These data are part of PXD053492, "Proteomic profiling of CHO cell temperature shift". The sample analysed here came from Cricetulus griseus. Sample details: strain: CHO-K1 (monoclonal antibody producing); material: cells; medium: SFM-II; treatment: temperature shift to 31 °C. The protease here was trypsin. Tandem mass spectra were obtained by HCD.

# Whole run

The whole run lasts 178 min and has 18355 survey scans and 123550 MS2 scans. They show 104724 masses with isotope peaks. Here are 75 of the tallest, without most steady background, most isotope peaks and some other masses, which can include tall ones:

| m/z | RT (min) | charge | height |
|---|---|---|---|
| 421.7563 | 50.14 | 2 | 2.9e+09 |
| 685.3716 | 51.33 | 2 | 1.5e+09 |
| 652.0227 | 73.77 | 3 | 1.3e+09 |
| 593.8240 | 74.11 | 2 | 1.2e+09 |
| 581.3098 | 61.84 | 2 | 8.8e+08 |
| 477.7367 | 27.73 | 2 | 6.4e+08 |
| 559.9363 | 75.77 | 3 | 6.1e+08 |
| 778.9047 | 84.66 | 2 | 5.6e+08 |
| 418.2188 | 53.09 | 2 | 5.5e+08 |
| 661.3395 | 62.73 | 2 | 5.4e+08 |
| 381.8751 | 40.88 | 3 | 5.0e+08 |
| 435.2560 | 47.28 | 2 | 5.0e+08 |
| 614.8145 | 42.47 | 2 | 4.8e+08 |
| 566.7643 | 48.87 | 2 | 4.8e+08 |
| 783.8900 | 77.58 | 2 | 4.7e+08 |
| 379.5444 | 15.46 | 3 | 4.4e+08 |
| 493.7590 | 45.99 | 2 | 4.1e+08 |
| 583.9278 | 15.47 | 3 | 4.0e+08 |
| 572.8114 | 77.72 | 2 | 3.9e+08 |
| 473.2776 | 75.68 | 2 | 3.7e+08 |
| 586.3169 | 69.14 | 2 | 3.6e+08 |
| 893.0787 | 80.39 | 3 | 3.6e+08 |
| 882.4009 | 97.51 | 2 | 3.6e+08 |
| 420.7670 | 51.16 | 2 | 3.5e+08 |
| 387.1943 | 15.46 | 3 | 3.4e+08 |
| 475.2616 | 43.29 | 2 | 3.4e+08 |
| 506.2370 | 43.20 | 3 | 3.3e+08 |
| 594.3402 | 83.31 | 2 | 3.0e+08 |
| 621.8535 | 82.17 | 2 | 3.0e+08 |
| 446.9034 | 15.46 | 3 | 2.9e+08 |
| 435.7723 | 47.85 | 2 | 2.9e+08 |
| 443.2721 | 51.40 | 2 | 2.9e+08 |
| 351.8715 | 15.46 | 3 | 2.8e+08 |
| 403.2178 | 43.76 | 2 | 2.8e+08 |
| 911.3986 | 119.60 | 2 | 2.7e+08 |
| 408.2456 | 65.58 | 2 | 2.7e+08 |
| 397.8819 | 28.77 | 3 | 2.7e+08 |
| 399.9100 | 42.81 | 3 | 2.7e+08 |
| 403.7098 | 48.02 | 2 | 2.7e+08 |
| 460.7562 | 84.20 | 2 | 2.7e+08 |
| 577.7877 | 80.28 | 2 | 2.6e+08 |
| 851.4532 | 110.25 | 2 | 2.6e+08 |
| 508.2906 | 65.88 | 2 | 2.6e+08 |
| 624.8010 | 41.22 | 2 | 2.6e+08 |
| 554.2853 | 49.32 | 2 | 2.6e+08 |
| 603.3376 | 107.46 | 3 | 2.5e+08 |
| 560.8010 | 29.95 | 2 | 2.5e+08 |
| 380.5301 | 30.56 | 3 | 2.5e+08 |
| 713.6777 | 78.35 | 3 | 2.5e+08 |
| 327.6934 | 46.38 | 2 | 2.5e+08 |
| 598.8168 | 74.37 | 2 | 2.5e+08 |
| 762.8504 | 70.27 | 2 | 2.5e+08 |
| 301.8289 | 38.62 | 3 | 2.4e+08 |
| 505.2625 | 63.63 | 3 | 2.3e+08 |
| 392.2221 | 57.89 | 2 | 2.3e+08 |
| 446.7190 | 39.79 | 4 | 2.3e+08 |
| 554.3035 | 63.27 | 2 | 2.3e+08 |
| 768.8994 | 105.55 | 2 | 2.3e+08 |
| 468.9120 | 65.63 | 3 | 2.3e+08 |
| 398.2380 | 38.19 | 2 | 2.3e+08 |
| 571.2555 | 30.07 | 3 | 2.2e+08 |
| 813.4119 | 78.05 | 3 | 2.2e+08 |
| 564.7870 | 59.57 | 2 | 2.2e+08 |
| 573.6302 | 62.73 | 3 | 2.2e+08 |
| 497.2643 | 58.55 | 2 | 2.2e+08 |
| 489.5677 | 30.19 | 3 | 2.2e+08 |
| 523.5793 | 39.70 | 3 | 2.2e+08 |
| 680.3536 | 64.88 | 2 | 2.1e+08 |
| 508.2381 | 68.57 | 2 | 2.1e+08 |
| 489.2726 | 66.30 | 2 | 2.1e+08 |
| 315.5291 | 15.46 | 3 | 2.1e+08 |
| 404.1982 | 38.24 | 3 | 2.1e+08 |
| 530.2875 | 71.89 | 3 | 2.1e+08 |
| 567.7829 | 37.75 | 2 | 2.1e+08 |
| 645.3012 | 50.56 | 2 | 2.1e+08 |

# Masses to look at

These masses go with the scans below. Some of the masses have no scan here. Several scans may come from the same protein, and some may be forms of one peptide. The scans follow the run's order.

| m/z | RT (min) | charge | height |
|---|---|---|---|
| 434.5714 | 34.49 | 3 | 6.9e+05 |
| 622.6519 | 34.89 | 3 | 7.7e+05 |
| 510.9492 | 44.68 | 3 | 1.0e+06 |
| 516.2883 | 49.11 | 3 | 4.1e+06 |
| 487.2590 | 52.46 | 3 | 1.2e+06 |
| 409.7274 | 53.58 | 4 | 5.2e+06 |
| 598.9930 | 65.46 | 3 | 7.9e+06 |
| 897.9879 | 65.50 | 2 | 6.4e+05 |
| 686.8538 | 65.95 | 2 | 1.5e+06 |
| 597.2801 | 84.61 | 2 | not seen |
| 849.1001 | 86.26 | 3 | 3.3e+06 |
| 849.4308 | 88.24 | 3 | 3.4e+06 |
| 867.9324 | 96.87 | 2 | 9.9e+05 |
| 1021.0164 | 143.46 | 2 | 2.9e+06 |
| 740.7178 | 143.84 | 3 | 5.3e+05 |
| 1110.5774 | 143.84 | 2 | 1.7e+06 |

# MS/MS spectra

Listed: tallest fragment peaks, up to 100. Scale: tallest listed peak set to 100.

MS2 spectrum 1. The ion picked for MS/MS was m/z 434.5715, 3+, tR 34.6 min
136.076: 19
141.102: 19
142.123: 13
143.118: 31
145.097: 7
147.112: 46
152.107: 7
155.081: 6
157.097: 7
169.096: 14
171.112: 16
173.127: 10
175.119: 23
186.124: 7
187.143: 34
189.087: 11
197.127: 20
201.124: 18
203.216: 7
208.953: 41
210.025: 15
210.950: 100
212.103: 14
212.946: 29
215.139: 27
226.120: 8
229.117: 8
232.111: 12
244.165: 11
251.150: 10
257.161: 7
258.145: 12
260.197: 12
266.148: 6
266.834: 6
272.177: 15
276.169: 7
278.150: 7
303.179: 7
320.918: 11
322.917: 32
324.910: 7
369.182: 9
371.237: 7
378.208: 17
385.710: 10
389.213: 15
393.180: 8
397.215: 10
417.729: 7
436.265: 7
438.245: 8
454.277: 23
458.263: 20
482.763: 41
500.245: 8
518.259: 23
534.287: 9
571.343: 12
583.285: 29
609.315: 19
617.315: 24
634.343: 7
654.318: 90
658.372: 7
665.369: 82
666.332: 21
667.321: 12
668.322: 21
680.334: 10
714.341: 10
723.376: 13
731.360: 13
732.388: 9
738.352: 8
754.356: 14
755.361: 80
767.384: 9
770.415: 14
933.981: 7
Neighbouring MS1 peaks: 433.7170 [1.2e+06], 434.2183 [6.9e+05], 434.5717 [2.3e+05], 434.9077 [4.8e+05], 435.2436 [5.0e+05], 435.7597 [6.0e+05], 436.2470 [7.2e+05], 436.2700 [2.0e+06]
Assignments: 147.112 = y_1, 617.315 = y_5, 518.259 = y_4, 458.263 = b_4, 389.213 = y_3, 731.360 = y_6, 258.145 = y_2-NH3, 571.343 = b_5, 714.341 = y_6-NH3, 500.245 = y_4-H2O, 257.161 = y_2-H2O
Possible peptides:
#1 SKELLNVENQK (0.90)
Source protein: CAP-Gly domain-containing linker protein 1 isoform X1 (Clip1, A0A9J7GTR7)

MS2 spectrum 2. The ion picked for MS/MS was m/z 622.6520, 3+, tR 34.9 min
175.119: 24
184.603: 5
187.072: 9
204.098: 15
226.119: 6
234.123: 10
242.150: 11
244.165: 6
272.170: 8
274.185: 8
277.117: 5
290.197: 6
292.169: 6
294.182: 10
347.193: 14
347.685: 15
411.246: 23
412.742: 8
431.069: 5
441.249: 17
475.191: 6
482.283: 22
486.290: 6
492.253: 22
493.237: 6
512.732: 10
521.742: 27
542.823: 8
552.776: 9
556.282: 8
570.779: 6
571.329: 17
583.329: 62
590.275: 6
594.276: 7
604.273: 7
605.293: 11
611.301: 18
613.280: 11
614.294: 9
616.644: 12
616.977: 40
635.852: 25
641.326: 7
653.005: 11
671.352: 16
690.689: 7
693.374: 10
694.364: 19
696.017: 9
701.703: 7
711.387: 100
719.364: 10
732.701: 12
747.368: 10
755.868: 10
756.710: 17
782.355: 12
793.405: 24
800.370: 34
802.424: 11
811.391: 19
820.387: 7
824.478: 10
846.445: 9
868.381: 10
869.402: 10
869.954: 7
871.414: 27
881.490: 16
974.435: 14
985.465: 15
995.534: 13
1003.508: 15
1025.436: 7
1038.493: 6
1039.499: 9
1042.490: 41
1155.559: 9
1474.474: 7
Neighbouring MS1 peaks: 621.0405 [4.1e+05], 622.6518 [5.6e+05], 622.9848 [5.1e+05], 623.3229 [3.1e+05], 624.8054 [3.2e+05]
Assignments: 711.387 = y_6, 583.329 = y_5, 1042.490 = b_10, 616.977 = precursor-NH3^3, 800.370 = b_7, 521.742 = b_10^2, 871.414 = b_8, 175.119 = y_1, 411.246 = y_3, 482.283 = y_4, 694.364 = y_6-NH3, 811.391 = y_15-NH3^2, 441.249 = y_8^2, 881.490 = y_8, 347.685 = y_6-NH3^2, 985.465 = b_9, 347.193 = y_6-H2O^2, 995.534 = y_9, 616.644 = precursor-H2O^3, 782.355 = b_7-H2O, 242.150 = LQ internal, 824.478 = y_7, 719.364 = b_14-H2O^2, 755.868 = y_14^2, 512.732 = b_10-H2O^2, 693.374 = y_6-H2O, 1155.559 = b_11, 412.742 = y_7^2, 274.185 = y_2, 1025.436 = b_10-NH3, 493.237 = b_9^2, 292.169 = y_5^2
Possible peptides:
#1 KVQAEDEANGLQTAHVR (0.99)
Source protein: CAP-Gly domain-containing linker protein 1 isoform X1 (Clip1, A0A9J7GTR7)

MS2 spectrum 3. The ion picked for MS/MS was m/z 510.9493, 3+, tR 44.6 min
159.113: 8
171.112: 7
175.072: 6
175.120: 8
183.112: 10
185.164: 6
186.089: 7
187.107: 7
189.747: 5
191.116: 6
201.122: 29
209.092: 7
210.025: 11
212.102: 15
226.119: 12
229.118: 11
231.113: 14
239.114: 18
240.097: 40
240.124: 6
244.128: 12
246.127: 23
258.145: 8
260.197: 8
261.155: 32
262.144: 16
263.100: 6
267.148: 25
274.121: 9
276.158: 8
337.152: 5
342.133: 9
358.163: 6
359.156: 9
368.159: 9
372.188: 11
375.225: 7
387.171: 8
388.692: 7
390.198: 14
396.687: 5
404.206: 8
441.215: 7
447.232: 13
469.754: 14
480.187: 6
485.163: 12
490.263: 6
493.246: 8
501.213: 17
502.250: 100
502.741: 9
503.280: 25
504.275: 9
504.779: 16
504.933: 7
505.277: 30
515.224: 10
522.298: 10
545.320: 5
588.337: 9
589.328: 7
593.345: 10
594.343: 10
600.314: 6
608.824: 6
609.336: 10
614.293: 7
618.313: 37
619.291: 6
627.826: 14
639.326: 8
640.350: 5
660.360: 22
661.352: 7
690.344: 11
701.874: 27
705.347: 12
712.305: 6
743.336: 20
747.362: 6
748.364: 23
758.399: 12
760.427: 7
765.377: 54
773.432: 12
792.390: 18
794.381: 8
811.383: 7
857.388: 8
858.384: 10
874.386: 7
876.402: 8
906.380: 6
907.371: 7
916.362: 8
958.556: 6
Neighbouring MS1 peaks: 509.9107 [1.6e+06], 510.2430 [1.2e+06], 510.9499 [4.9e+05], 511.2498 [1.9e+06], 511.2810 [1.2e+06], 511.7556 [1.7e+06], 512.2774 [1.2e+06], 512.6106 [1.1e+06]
Assignments: 505.277 = precursor-NH3^3, 701.874 = y_13^2, 660.360 = y_6, 262.144 = y_2, 244.128 = y_2-H2O, 758.399 = b_7, 773.432 = y_7, 375.225 = y_3, 608.824 = y_11^2, 600.314 = y_11-NH3^2, 958.556 = y_9, 545.320 = y_5
Possible peptides:
#1 KSVEEGKIDGIIDK (0.90)
Source protein: Synapse-associated protein 1 (Syap1, A0A8C2QJZ0)

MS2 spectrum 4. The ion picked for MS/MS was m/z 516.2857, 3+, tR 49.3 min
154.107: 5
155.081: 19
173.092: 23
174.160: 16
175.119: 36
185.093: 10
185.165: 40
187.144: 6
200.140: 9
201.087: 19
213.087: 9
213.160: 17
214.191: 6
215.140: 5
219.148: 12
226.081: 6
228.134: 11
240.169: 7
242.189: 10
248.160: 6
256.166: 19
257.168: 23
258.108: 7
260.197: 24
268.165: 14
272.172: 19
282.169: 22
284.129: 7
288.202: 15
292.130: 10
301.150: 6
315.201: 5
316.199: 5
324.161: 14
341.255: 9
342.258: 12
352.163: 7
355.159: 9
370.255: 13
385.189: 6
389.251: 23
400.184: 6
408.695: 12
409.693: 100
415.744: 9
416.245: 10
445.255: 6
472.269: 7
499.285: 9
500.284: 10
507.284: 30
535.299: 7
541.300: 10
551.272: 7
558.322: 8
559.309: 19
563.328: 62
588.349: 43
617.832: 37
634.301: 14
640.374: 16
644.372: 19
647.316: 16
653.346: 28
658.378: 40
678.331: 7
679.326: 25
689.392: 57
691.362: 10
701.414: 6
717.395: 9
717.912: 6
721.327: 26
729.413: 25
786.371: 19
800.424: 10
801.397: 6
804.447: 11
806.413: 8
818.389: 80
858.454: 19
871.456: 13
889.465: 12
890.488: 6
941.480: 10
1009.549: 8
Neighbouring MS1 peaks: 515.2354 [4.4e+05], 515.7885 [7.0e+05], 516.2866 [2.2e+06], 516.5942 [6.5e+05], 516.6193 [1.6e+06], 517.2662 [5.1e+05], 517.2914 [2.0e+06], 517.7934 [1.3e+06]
Assignments: 689.392 = y_6, 588.349 = y_5, 658.378 = b_6, 175.119 = y_1, 653.346 = y_12^2, 729.413 = b_7, 389.251 = y_3, 858.454 = b_8, 559.309 = b_5, 640.374 = b_6-H2O, 288.202 = y_2, 871.456 = y_8-H2O, 889.465 = y_8, 500.284 = y_4-NH3, 800.424 = y_7-H2O, 541.300 = b_5-H2O, 941.480 = b_9-H2O, 242.189 = b_2, 472.269 = b_4, 701.414 = a_7, 801.397 = y_7-NH3, 301.150 = TAQ internal, 214.191 = a_2
Possible peptides:
#1 KITESVAETAQTIR (0.99)
Source protein: Synapse-associated protein 1 (Syap1, A0A8C2QJZ0)

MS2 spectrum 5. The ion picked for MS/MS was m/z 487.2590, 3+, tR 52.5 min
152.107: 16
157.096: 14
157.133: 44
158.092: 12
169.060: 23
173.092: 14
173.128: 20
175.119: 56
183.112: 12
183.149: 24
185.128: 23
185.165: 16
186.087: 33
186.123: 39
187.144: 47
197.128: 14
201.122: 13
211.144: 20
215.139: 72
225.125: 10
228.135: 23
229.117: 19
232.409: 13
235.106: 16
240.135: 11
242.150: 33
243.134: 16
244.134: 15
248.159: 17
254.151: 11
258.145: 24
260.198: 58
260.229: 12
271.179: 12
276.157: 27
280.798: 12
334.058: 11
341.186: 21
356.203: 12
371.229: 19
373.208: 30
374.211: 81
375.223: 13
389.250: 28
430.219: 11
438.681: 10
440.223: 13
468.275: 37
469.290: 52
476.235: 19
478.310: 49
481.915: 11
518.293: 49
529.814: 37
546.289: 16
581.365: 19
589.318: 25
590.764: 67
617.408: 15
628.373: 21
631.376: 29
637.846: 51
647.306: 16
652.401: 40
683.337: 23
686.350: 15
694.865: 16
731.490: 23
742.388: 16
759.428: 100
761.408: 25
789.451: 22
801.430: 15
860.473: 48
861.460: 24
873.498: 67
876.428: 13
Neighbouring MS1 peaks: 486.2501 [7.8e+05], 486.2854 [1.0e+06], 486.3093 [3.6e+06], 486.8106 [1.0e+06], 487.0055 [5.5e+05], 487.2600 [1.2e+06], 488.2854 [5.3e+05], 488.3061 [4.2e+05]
Assignments: 873.498 = y_7, 175.119 = y_1, 637.846 = y_11^2, 518.293 = y_4, 186.123 = y_3-H2O^2, 529.814 = y_9^2, 186.087 = b_2, 631.376 = y_5, 389.250 = y_3, 169.060 = b_2-NH3, 683.337 = b_7-NH3, 371.229 = KLE internal, 694.865 = y_12^2, 686.350 = y_12-NH3^2, 271.179 = y_2-NH3, 158.092 = a_2
Possible peptides:
#1 ANSEGKLEIETLR (0.99)
Source protein: CAP-Gly domain-containing linker protein 1 isoform X1 (Clip1, A0A9J7GTR7)

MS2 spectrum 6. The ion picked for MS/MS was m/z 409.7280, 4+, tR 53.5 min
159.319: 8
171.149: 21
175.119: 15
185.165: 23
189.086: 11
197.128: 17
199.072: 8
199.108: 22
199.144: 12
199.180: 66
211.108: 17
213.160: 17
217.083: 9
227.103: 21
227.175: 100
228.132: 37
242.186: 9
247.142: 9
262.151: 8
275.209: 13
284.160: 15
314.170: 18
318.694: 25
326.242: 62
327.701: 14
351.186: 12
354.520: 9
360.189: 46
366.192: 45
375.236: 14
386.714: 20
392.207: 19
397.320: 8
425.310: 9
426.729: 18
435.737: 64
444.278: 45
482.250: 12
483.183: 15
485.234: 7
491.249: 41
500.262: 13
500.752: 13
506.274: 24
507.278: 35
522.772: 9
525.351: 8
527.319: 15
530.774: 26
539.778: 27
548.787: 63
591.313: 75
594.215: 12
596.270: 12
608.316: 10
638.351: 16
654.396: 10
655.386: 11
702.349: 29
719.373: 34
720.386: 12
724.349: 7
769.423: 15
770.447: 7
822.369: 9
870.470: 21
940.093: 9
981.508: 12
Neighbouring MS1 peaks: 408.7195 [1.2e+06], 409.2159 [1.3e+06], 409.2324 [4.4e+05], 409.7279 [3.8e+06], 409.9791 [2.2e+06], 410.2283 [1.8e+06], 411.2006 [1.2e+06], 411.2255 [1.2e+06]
Assignments: 227.175 = b_2, 199.180 = a_2, 435.737 = y_7^2, 548.787 = y_9^2, 326.242 = b_3, 366.192 = y_9^3, 491.249 = y_8-H2O^2, 539.778 = y_9-H2O^2, 318.694 = y_5-H2O^2, 185.165 = LV-CO internal, 199.108 = PE-CO internal, 171.149 = VV-CO internal, 227.103 = PE internal, 870.470 = y_7, 314.170 = VVD internal, 426.729 = y_7-H2O^2, 213.160 = LV internal, 483.183 = TDEH internal, 769.423 = y_6, 327.701 = y_5^2, 500.262 = y_8^2, 275.209 = y_2, 199.144 = VV internal, 981.508 = y_8-H2O, 189.086 = TD-CO internal, 654.396 = y_5, 242.186 = LK internal, 217.083 = TD internal, 425.310 = b_4, 397.320 = a_4, 525.351 = y_4, 199.072 = TD-H2O internal
Possible peptides:
#1 LLVVDPETDEHLKK (0.99)
Source protein: Na(+)/H(+) exchange regulatory cofactor NHE-RF (Slc9a3r1, G3GTH2)

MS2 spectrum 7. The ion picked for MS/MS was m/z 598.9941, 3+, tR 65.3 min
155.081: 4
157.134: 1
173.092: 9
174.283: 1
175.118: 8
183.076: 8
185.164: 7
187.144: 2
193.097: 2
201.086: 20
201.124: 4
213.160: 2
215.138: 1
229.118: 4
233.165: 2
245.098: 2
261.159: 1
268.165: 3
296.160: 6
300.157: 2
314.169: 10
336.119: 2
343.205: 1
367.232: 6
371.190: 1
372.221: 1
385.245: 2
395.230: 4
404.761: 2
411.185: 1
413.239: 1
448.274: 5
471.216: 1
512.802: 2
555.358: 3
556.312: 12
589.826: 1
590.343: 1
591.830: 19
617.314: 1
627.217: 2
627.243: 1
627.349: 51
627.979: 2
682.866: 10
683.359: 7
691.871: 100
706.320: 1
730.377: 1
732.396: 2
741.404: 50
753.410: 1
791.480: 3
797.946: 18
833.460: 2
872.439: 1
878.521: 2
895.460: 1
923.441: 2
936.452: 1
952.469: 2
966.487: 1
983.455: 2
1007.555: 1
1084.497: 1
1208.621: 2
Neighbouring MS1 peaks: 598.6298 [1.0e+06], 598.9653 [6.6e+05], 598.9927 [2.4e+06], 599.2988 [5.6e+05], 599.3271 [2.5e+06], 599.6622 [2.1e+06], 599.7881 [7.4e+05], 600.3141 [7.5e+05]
Assignments: 691.871 = y_13^2, 627.349 = y_12^2, 741.404 = y_14^2, 201.086 = b_2, 591.830 = y_11^2, 797.946 = y_15^2, 556.312 = y_10^2, 314.169 = b_3, 682.866 = y_13-H2O^2, 173.092 = a_2, 175.118 = y_1, 183.076 = b_2-H2O, 185.164 = LV-CO internal, 683.359 = y_13-NH3^2, 296.160 = b_3-H2O, 448.274 = y_8^2, 229.118 = VE internal, 201.124 = VE-CO internal, 395.230 = b_4-H2O, 791.480 = y_7-NH3, 555.358 = y_5, 213.160 = LV internal, 732.396 = y_14-H2O^2, 878.521 = y_8-NH3, 512.802 = y_9^2, 404.761 = y_7^2, 385.245 = a_4, 833.460 = y_16^2, 300.157 = VEA internal, 1007.555 = y_9-NH3, 371.190 = VEAA internal, 413.239 = b_4
Possible peptides:
#1 EALVEAASESPRPALVR (0.99)
Source protein: Na(+)/H(+) exchange regulatory cofactor NHE-RF (Slc9a3r1, G3GTH2)

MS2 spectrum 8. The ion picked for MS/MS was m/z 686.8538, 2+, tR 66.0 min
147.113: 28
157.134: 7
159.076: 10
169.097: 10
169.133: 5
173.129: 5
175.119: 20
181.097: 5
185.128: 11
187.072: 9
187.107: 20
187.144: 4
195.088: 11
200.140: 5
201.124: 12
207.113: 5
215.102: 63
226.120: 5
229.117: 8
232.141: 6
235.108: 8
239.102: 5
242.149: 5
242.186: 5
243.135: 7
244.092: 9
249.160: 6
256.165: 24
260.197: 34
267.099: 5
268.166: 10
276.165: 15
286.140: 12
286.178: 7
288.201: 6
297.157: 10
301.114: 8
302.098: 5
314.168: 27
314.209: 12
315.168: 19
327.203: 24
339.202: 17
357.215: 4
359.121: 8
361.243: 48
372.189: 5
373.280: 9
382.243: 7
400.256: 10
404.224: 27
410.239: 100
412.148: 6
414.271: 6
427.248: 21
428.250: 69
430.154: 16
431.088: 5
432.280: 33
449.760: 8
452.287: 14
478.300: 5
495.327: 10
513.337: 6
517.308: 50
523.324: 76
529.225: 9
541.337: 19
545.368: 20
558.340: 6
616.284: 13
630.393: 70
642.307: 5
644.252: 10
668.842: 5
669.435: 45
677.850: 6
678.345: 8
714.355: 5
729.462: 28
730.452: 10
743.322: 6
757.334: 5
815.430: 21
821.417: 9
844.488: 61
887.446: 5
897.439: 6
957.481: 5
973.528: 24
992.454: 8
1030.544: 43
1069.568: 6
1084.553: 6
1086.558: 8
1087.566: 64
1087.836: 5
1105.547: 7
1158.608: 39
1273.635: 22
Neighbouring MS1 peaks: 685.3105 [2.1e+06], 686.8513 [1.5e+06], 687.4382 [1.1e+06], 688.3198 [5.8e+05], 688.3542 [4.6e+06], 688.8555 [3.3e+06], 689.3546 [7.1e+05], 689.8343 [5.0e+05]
Assignments: 630.393 = y_5, 1087.566 = y_10, 215.102 = b_2, 844.488 = y_7, 517.308 = y_4, 1030.544 = y_9, 1158.608 = y_11, 729.462 = y_6, 404.224 = y_3, 973.528 = y_8, 1273.635 = y_12, 187.107 = a_2, 175.119 = y_1, 276.165 = y_2, 286.140 = b_3, 644.252 = b_7, 244.092 = DAG internal, 529.225 = b_6, 301.114 = DAGG internal, 359.121 = GGED internal, 678.345 = precursor-NH3^2, 1069.568 = y_10-H2O, 677.850 = precursor-H2O^2, 743.322 = b_8, 302.098 = GED internal
Possible peptides:
#1 VDAGGEDVILQTR (0.99)
Source protein: Ubiquitin-like-conjugating enzyme ATG3 (Atg3, G3H088)

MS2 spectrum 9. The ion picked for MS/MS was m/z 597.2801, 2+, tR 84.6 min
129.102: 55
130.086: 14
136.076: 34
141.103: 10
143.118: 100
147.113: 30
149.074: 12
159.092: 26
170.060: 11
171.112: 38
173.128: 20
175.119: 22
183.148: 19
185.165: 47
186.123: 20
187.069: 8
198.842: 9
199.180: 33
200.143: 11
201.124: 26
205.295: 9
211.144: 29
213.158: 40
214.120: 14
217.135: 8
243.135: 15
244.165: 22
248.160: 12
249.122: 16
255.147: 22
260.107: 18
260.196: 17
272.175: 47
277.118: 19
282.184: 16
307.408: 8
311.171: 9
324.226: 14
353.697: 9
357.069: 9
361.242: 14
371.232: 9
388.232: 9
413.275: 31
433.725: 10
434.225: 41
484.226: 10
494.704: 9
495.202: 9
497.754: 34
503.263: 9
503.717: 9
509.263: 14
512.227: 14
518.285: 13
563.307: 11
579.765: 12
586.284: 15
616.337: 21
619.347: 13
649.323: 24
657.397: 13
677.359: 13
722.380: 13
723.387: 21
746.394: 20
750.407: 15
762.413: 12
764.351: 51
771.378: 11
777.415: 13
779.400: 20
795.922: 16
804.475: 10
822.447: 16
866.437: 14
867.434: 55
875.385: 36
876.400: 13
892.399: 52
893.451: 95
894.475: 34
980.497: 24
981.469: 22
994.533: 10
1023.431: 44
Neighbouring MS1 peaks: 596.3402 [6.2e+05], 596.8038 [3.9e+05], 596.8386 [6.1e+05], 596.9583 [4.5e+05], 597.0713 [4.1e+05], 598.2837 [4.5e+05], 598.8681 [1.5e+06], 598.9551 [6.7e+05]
Assignments: 143.118 = a_2, 129.102 = y_1-H2O, 892.399 = y_7, 764.351 = y_6, 1023.431 = y_8, 171.112 = b_2, 875.385 = y_7-NH3, 147.113 = y_1, 649.323 = y_5, 260.196 = y_2, 130.086 = y_1-NH3, 512.227 = y_8^2, 518.285 = y_4, 371.232 = y_3-H2O, 503.717 = y_8-NH3^2
Possible peptides:
#1 GLMQDMEELK (0.99)
Source protein: CAP-Gly domain-containing linker protein 1 isoform X1 (Clip1, A0A9J7GTR7)
Looks chimeric with: WINYLDVNR, charge 2, m/z 596.81; its peaks: 175.119 = y_1, 388.232 = y_3, 616.337 = y_5, 779.400 = y_6, 893.451 = y_7

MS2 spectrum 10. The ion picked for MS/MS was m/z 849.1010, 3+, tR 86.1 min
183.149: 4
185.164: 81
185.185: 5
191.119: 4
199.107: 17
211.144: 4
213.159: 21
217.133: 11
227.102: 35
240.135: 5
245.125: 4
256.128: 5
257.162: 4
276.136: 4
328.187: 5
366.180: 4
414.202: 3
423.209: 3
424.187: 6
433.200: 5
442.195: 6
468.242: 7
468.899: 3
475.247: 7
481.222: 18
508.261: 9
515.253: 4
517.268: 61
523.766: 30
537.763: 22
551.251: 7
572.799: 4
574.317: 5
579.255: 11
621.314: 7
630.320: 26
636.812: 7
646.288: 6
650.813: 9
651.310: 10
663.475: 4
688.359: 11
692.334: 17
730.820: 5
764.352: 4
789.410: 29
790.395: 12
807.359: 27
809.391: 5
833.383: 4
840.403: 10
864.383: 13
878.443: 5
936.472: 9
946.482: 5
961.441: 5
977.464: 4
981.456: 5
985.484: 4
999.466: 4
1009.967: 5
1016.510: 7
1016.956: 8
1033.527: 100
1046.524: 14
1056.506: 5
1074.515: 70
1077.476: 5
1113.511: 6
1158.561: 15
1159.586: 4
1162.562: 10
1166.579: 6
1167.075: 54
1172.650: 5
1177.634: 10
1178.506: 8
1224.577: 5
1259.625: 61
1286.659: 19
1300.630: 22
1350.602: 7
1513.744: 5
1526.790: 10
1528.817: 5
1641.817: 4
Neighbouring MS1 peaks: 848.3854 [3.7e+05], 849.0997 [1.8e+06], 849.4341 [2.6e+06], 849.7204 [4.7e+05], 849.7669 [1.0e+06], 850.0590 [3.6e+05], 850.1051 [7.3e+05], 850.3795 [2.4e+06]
Assignments: 1033.527 = y_9, 185.164 = a_2, 1259.625 = y_11, 517.268 = y_9^2, 1167.075 = y_21^2, 227.102 = PE internal, 789.410 = y_7, 630.320 = y_11^2, 213.159 = b_2, 1286.659 = b_12, 199.107 = PE-CO internal, 692.334 = PSQEHL internal, 1158.561 = y_21-NH3^2, 579.255 = PSQEH internal, 688.359 = y_6, 1162.562 = y_10, 1526.790 = y_14, 936.472 = y_8, 508.261 = y_9-H2O^2, 1016.510 = y_9-NH3, 621.314 = y_11-H2O^2, 442.195 = PSQE internal, 574.317 = y_5, 946.482 = y_17^2, 211.144 = IP internal, 1641.817 = y_15, 257.162 = y_2-H2O, 183.149 = IP-CO internal
Possible peptides:
#1 VIPSQEHLDGPLPEPFTNGEIQK (0.99)
Source protein: Na(+)/H(+) exchange regulatory cofactor NHE-RF (Slc9a3r1, G3GTH2)

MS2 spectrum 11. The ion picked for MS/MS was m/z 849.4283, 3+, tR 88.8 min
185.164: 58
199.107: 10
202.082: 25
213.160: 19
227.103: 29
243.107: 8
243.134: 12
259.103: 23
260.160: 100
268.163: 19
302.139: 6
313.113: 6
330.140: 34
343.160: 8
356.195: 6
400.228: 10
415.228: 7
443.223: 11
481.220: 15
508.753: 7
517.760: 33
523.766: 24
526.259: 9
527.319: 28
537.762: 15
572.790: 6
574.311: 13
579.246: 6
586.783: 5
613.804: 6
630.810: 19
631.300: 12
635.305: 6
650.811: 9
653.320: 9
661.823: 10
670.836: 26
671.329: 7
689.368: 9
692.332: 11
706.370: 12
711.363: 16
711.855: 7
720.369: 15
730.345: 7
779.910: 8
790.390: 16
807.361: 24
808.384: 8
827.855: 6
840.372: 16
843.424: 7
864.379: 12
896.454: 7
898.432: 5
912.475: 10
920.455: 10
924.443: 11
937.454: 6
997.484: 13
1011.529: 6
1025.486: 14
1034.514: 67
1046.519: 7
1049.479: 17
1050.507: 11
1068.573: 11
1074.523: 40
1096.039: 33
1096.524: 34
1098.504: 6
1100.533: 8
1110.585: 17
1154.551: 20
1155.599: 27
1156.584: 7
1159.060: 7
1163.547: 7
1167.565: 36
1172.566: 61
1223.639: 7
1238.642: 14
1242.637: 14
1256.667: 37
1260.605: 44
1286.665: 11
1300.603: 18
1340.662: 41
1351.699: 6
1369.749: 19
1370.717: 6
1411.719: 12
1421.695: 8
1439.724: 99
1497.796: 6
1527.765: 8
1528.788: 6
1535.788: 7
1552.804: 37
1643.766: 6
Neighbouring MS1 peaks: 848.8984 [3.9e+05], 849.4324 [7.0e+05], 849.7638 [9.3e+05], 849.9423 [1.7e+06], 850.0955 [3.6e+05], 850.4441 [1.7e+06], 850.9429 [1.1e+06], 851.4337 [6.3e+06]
Relative to scan 10, this peptide measures about 0.98 Da heavier. Shared peaks include that scan's b_2, b_12 and y_5. Moved by the same mass, divided by the ion's charge: scan 10's y_7 to 790.390, y_8 to 937.454, y_9 to 1034.514, y_9^2 to 517.760, y_10 to 1163.547.
Assignments: 1034.514 = y_9, 185.164 = a_2, 1260.605 = y_11, 1167.565 = y_21^2, 517.760 = y_9^2, 630.810 = y_11^2, 213.160 = b_2, 268.163 = GPL internal, 790.390 = y_7, 574.311 = y_5, 1286.665 = b_12, 692.332 = PSQEHL internal, 920.455 = b_17-H2O^2, 1527.765 = y_14, 671.329 = y_6-H2O, 1163.547 = y_10, 508.753 = y_9-H2O^2, 1159.060 = y_21-NH3^2, 843.424 = precursor-H2O^3, 579.246 = PSQEH internal, 937.454 = y_8
Possible peptides:
#1 VIPSQEHLDGPLPEPFTN[+0.9840]GEIQK (0.85)
#2 none of these (0.15)
Source protein: Na(+)/H(+) exchange regulatory cofactor NHE-RF (Slc9a3r1, G3GTH2)

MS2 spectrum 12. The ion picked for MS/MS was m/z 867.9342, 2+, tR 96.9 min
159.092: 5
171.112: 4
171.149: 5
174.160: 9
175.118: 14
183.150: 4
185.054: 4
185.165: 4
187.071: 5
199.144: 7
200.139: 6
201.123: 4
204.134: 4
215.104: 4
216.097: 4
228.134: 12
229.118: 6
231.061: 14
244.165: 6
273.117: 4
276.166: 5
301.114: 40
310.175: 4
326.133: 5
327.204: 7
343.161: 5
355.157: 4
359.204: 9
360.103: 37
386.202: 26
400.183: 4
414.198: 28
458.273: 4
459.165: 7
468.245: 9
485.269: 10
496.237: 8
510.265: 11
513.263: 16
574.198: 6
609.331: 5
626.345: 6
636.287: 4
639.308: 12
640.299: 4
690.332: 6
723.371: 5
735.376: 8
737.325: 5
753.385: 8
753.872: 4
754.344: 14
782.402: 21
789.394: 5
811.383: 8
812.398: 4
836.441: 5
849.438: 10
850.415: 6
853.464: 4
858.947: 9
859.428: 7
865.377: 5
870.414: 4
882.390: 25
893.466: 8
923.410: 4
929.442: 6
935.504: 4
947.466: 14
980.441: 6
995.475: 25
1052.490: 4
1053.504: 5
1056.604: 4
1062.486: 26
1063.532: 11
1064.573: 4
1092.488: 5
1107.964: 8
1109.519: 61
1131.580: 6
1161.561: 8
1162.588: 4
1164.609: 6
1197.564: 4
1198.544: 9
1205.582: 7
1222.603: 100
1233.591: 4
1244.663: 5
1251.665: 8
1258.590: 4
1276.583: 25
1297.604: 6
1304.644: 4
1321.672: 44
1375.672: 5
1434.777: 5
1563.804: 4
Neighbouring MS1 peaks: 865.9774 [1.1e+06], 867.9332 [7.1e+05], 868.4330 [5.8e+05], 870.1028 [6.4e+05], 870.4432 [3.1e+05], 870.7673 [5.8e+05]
Assignments: 1222.603 = y_10, 1109.519 = y_9, 1321.672 = y_11, 301.114 = b_3, 414.198 = b_4, 386.202 = a_4, 882.390 = y_7, 995.475 = y_8, 513.263 = b_5, 175.118 = y_1, 754.344 = y_6, 639.308 = y_5, 228.134 = NL internal, 510.265 = y_4, 485.269 = a_5, 496.237 = b_5-NH3, 1205.582 = y_10-NH3, 327.204 = NLV internal, 859.428 = precursor-NH3^2, 200.139 = NL-CO internal, 626.345 = b_6, 343.161 = DNL internal, 187.071 = b_2, 723.371 = b_7-NH3, 1092.488 = y_9-NH3, 836.441 = b_8-NH3, 276.166 = y_2, 1304.644 = y_11-NH3, 273.117 = a_3
Possible peptides:
#1 ADNLVLNLQDESFTR (0.99)
Source protein: Prohibitin (Phb2, A0A8C2QFN4)

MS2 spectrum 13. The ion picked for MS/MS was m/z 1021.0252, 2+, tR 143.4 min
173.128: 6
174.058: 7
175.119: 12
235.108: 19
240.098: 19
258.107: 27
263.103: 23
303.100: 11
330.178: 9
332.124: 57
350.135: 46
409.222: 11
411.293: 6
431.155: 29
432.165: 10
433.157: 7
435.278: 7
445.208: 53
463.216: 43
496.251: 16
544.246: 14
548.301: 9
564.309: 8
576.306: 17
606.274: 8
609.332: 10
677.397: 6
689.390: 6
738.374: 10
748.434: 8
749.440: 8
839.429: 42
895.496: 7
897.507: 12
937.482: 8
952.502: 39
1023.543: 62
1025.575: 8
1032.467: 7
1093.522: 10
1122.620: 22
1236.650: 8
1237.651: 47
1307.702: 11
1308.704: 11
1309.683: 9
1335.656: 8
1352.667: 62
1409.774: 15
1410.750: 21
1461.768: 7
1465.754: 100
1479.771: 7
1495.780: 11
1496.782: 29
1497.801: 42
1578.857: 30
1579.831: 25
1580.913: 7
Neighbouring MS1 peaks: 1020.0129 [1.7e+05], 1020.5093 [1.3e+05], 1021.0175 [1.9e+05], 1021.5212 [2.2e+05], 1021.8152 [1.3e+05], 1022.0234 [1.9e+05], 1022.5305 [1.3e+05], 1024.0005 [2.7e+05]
Assignments: 1465.754 = y_13, 1352.667 = y_12, 1023.543 = y_9, 332.124 = b_3-H2O, 445.208 = b_4-H2O, 1237.651 = y_11, 350.135 = b_3, 463.216 = b_4, 839.429 = y_7, 952.502 = y_8, 1578.857 = y_14, 263.103 = b_2, 1122.620 = y_10, 235.108 = a_2, 576.306 = b_5, 496.251 = y_4, 175.119 = y_1, 409.222 = y_3, 609.332 = y_5, 738.374 = y_6, 1335.656 = y_12-NH3, 689.390 = b_6
Possible peptides:
#1 DFSLILDDVAITELSFSR (0.99)
Source protein: Prohibitin (Phb2, A0A8C2QFN4)

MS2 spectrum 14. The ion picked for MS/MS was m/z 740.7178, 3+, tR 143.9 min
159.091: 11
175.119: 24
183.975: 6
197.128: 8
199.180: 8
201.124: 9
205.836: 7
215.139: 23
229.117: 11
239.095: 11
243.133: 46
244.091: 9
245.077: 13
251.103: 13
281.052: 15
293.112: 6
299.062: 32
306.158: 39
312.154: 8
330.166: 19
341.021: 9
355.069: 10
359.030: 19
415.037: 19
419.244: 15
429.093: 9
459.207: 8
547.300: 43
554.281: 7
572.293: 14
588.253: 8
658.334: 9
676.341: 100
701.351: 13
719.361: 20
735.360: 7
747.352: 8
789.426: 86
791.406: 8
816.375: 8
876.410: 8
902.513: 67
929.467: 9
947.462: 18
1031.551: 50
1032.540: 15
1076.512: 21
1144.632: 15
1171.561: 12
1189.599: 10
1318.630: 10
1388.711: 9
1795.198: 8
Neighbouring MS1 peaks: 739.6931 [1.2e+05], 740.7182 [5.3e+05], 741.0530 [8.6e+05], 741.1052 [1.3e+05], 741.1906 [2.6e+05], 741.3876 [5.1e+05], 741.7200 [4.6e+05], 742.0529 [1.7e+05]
Assignments: 676.341 = y_5, 789.426 = y_6, 902.513 = y_7, 1031.551 = y_8, 243.133 = b_2, 547.300 = y_4, 306.158 = y_2, 175.119 = y_1, 215.139 = a_2, 1076.512 = b_9, 719.361 = b_6, 330.166 = b_3, 947.462 = b_8, 1144.632 = y_9, 419.244 = y_3, 572.293 = b_5, 245.077 = DE internal, 701.351 = b_6-H2O, 229.117 = LD internal, 1318.630 = b_11, 1189.599 = b_10, 201.124 = SL internal, 1388.711 = y_11, 658.334 = y_5-H2O, 929.467 = b_8-H2O, 312.154 = b_3-H2O, 459.207 = ESLE internal, 554.281 = b_5-H2O
Possible peptides:
#1 IESLEFLDELELLEQLMR (0.99)
Source protein: Leucine carboxyl methyltransferase 1 (Lcmt1, G3II57)

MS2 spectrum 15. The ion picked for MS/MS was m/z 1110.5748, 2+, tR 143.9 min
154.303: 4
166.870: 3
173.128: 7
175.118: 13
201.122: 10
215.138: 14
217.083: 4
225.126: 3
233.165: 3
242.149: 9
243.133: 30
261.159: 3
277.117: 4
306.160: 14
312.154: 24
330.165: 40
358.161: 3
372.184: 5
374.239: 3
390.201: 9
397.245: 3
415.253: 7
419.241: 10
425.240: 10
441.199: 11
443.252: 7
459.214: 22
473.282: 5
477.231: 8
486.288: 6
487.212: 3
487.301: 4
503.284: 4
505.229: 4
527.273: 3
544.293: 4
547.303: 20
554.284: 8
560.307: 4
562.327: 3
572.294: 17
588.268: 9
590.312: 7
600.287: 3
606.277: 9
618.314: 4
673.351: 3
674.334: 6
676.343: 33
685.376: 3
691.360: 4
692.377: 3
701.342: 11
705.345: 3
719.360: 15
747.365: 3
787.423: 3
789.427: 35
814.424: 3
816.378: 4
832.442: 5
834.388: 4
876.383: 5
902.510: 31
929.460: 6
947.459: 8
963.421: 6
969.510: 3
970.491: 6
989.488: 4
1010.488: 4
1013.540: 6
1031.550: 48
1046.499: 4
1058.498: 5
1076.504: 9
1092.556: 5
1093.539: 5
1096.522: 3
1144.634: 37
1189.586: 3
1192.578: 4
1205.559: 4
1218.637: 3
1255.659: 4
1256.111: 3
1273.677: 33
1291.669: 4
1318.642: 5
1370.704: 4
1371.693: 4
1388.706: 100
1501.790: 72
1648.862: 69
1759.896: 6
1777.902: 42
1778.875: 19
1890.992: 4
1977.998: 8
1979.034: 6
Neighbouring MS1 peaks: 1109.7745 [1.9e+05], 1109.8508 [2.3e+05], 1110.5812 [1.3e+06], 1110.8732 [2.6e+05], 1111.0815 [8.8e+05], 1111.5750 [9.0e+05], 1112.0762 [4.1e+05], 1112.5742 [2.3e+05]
The same neutral mass as scan 14, at another charge and at about the same time. The peaks in common include that scan's y_3, y_4, y_5, y_6, y_7, y_8, y_9 and y_11.
Assignments: 1388.706 = y_11, 1501.790 = y_12, 1648.862 = y_13, 1031.550 = y_8, 1777.902 = y_14, 330.165 = b_3, 1144.634 = y_9, 789.427 = y_6, 676.343 = y_5, 1273.677 = y_10, 902.510 = y_7, 243.133 = b_2, 312.154 = b_3-H2O, 547.303 = y_4, 572.294 = b_5, 719.360 = b_6, 306.160 = y_2, 215.138 = a_2, 175.118 = y_1, 701.342 = b_6-H2O, 201.122 = SL internal, 425.240 = b_4-H2O, 419.241 = y_3, 1076.504 = b_9, 390.201 = LEF internal, 242.149 = QL internal, 554.284 = b_5-H2O, 477.231 = SLEF internal, 1977.998 = y_16, 947.459 = b_8, 415.253 = a_4, 443.252 = b_4, 173.128 = SL-CO internal, 929.460 = b_8-H2O, 1759.896 = y_14-H2O, 1013.540 = y_8-H2O, 1058.498 = b_9-H2O, 1318.642 = b_11, 832.442 = b_7, 544.293 = a_5, 277.117 = EF internal, 1370.704 = y_11-H2O, 1371.693 = y_11-NH3, 1255.659 = y_10-H2O, 1890.992 = y_15, 691.360 = a_6, 505.229 = EFLD internal, 503.284 = LEFL internal, 217.083 = ES internal, 814.424 = b_7-H2O, 233.165 = FL-CO internal, 358.161 = LDE internal, 225.126 = b_2-H2O, 261.159 = FL internal, 1189.586 = b_10
Possible peptides:
#1 IESLEFLDELELLEQLMR (0.99)
Source protein: Leucine carboxyl methyltransferase 1 (Lcmt1, G3II57)

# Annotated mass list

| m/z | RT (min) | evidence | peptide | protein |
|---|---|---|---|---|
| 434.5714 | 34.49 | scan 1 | SKELLNVENQK | Clip1 |
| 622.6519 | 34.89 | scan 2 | KVQAEDEANGLQTAHVR | Clip1 |
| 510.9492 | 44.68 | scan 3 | KSVEEGKIDGIIDK | Syap1 |
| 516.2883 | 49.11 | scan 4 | KITESVAETAQTIR | Syap1 |
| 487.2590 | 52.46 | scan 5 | ANSEGKLEIETLR | Clip1 |
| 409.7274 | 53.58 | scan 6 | LLVVDPETDEHLKK | Slc9a3r1 |
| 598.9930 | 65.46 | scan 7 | EALVEAASESPRPALVR | Slc9a3r1 |
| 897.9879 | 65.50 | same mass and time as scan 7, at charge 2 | EALVEAASESPRPALVR | Slc9a3r1 |
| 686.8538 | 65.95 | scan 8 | VDAGGEDVILQTR | Atg3 |
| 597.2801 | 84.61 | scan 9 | GLMQDMEELK | Clip1 |
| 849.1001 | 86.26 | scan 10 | VIPSQEHLDGPLPEPFTNGEIQK | Slc9a3r1 |
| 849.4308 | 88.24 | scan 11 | VIPSQEHLDGPLPEPFTN[+0.9840]GEIQK | Slc9a3r1 |
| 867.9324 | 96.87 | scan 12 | ADNLVLNLQDESFTR | Phb2 |
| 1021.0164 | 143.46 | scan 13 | DFSLILDDVAITELSFSR | Phb2 |
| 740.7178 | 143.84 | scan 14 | IESLEFLDELELLEQLMR | Lcmt1 |
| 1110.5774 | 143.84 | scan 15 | IESLEFLDELELLEQLMR | Lcmt1 |

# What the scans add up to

- Scans 1, 2, 5 and 9: 4 peptides of CAP-Gly domain-containing linker protein 1 isoform X1 (Clip1, A0A9J7GTR7). These scans cover residues 127-143, 781-793, 1066-1075 and 1895-1905 of its 2193 residues.
- Scans 3 and 4: 2 peptides of Synapse-associated protein 1 (Syap1, A0A8C2QJZ0). These scans cover residues 80-107 of its 360 residues.
- Scans 6, 7, 10 and 11: 3 peptides of Na(+)/H(+) exchange regulatory cofactor NHE-RF (Slc9a3r1, G3GTH2). These scans cover residues 88-101, 239-261 and 266-282 of its 354 residues.
- Scans 12 and 13: 2 peptides of Prohibitin (Phb2, A0A8C2QFN4). These scans cover residues 174-191 and 275-289 of its 298 residues.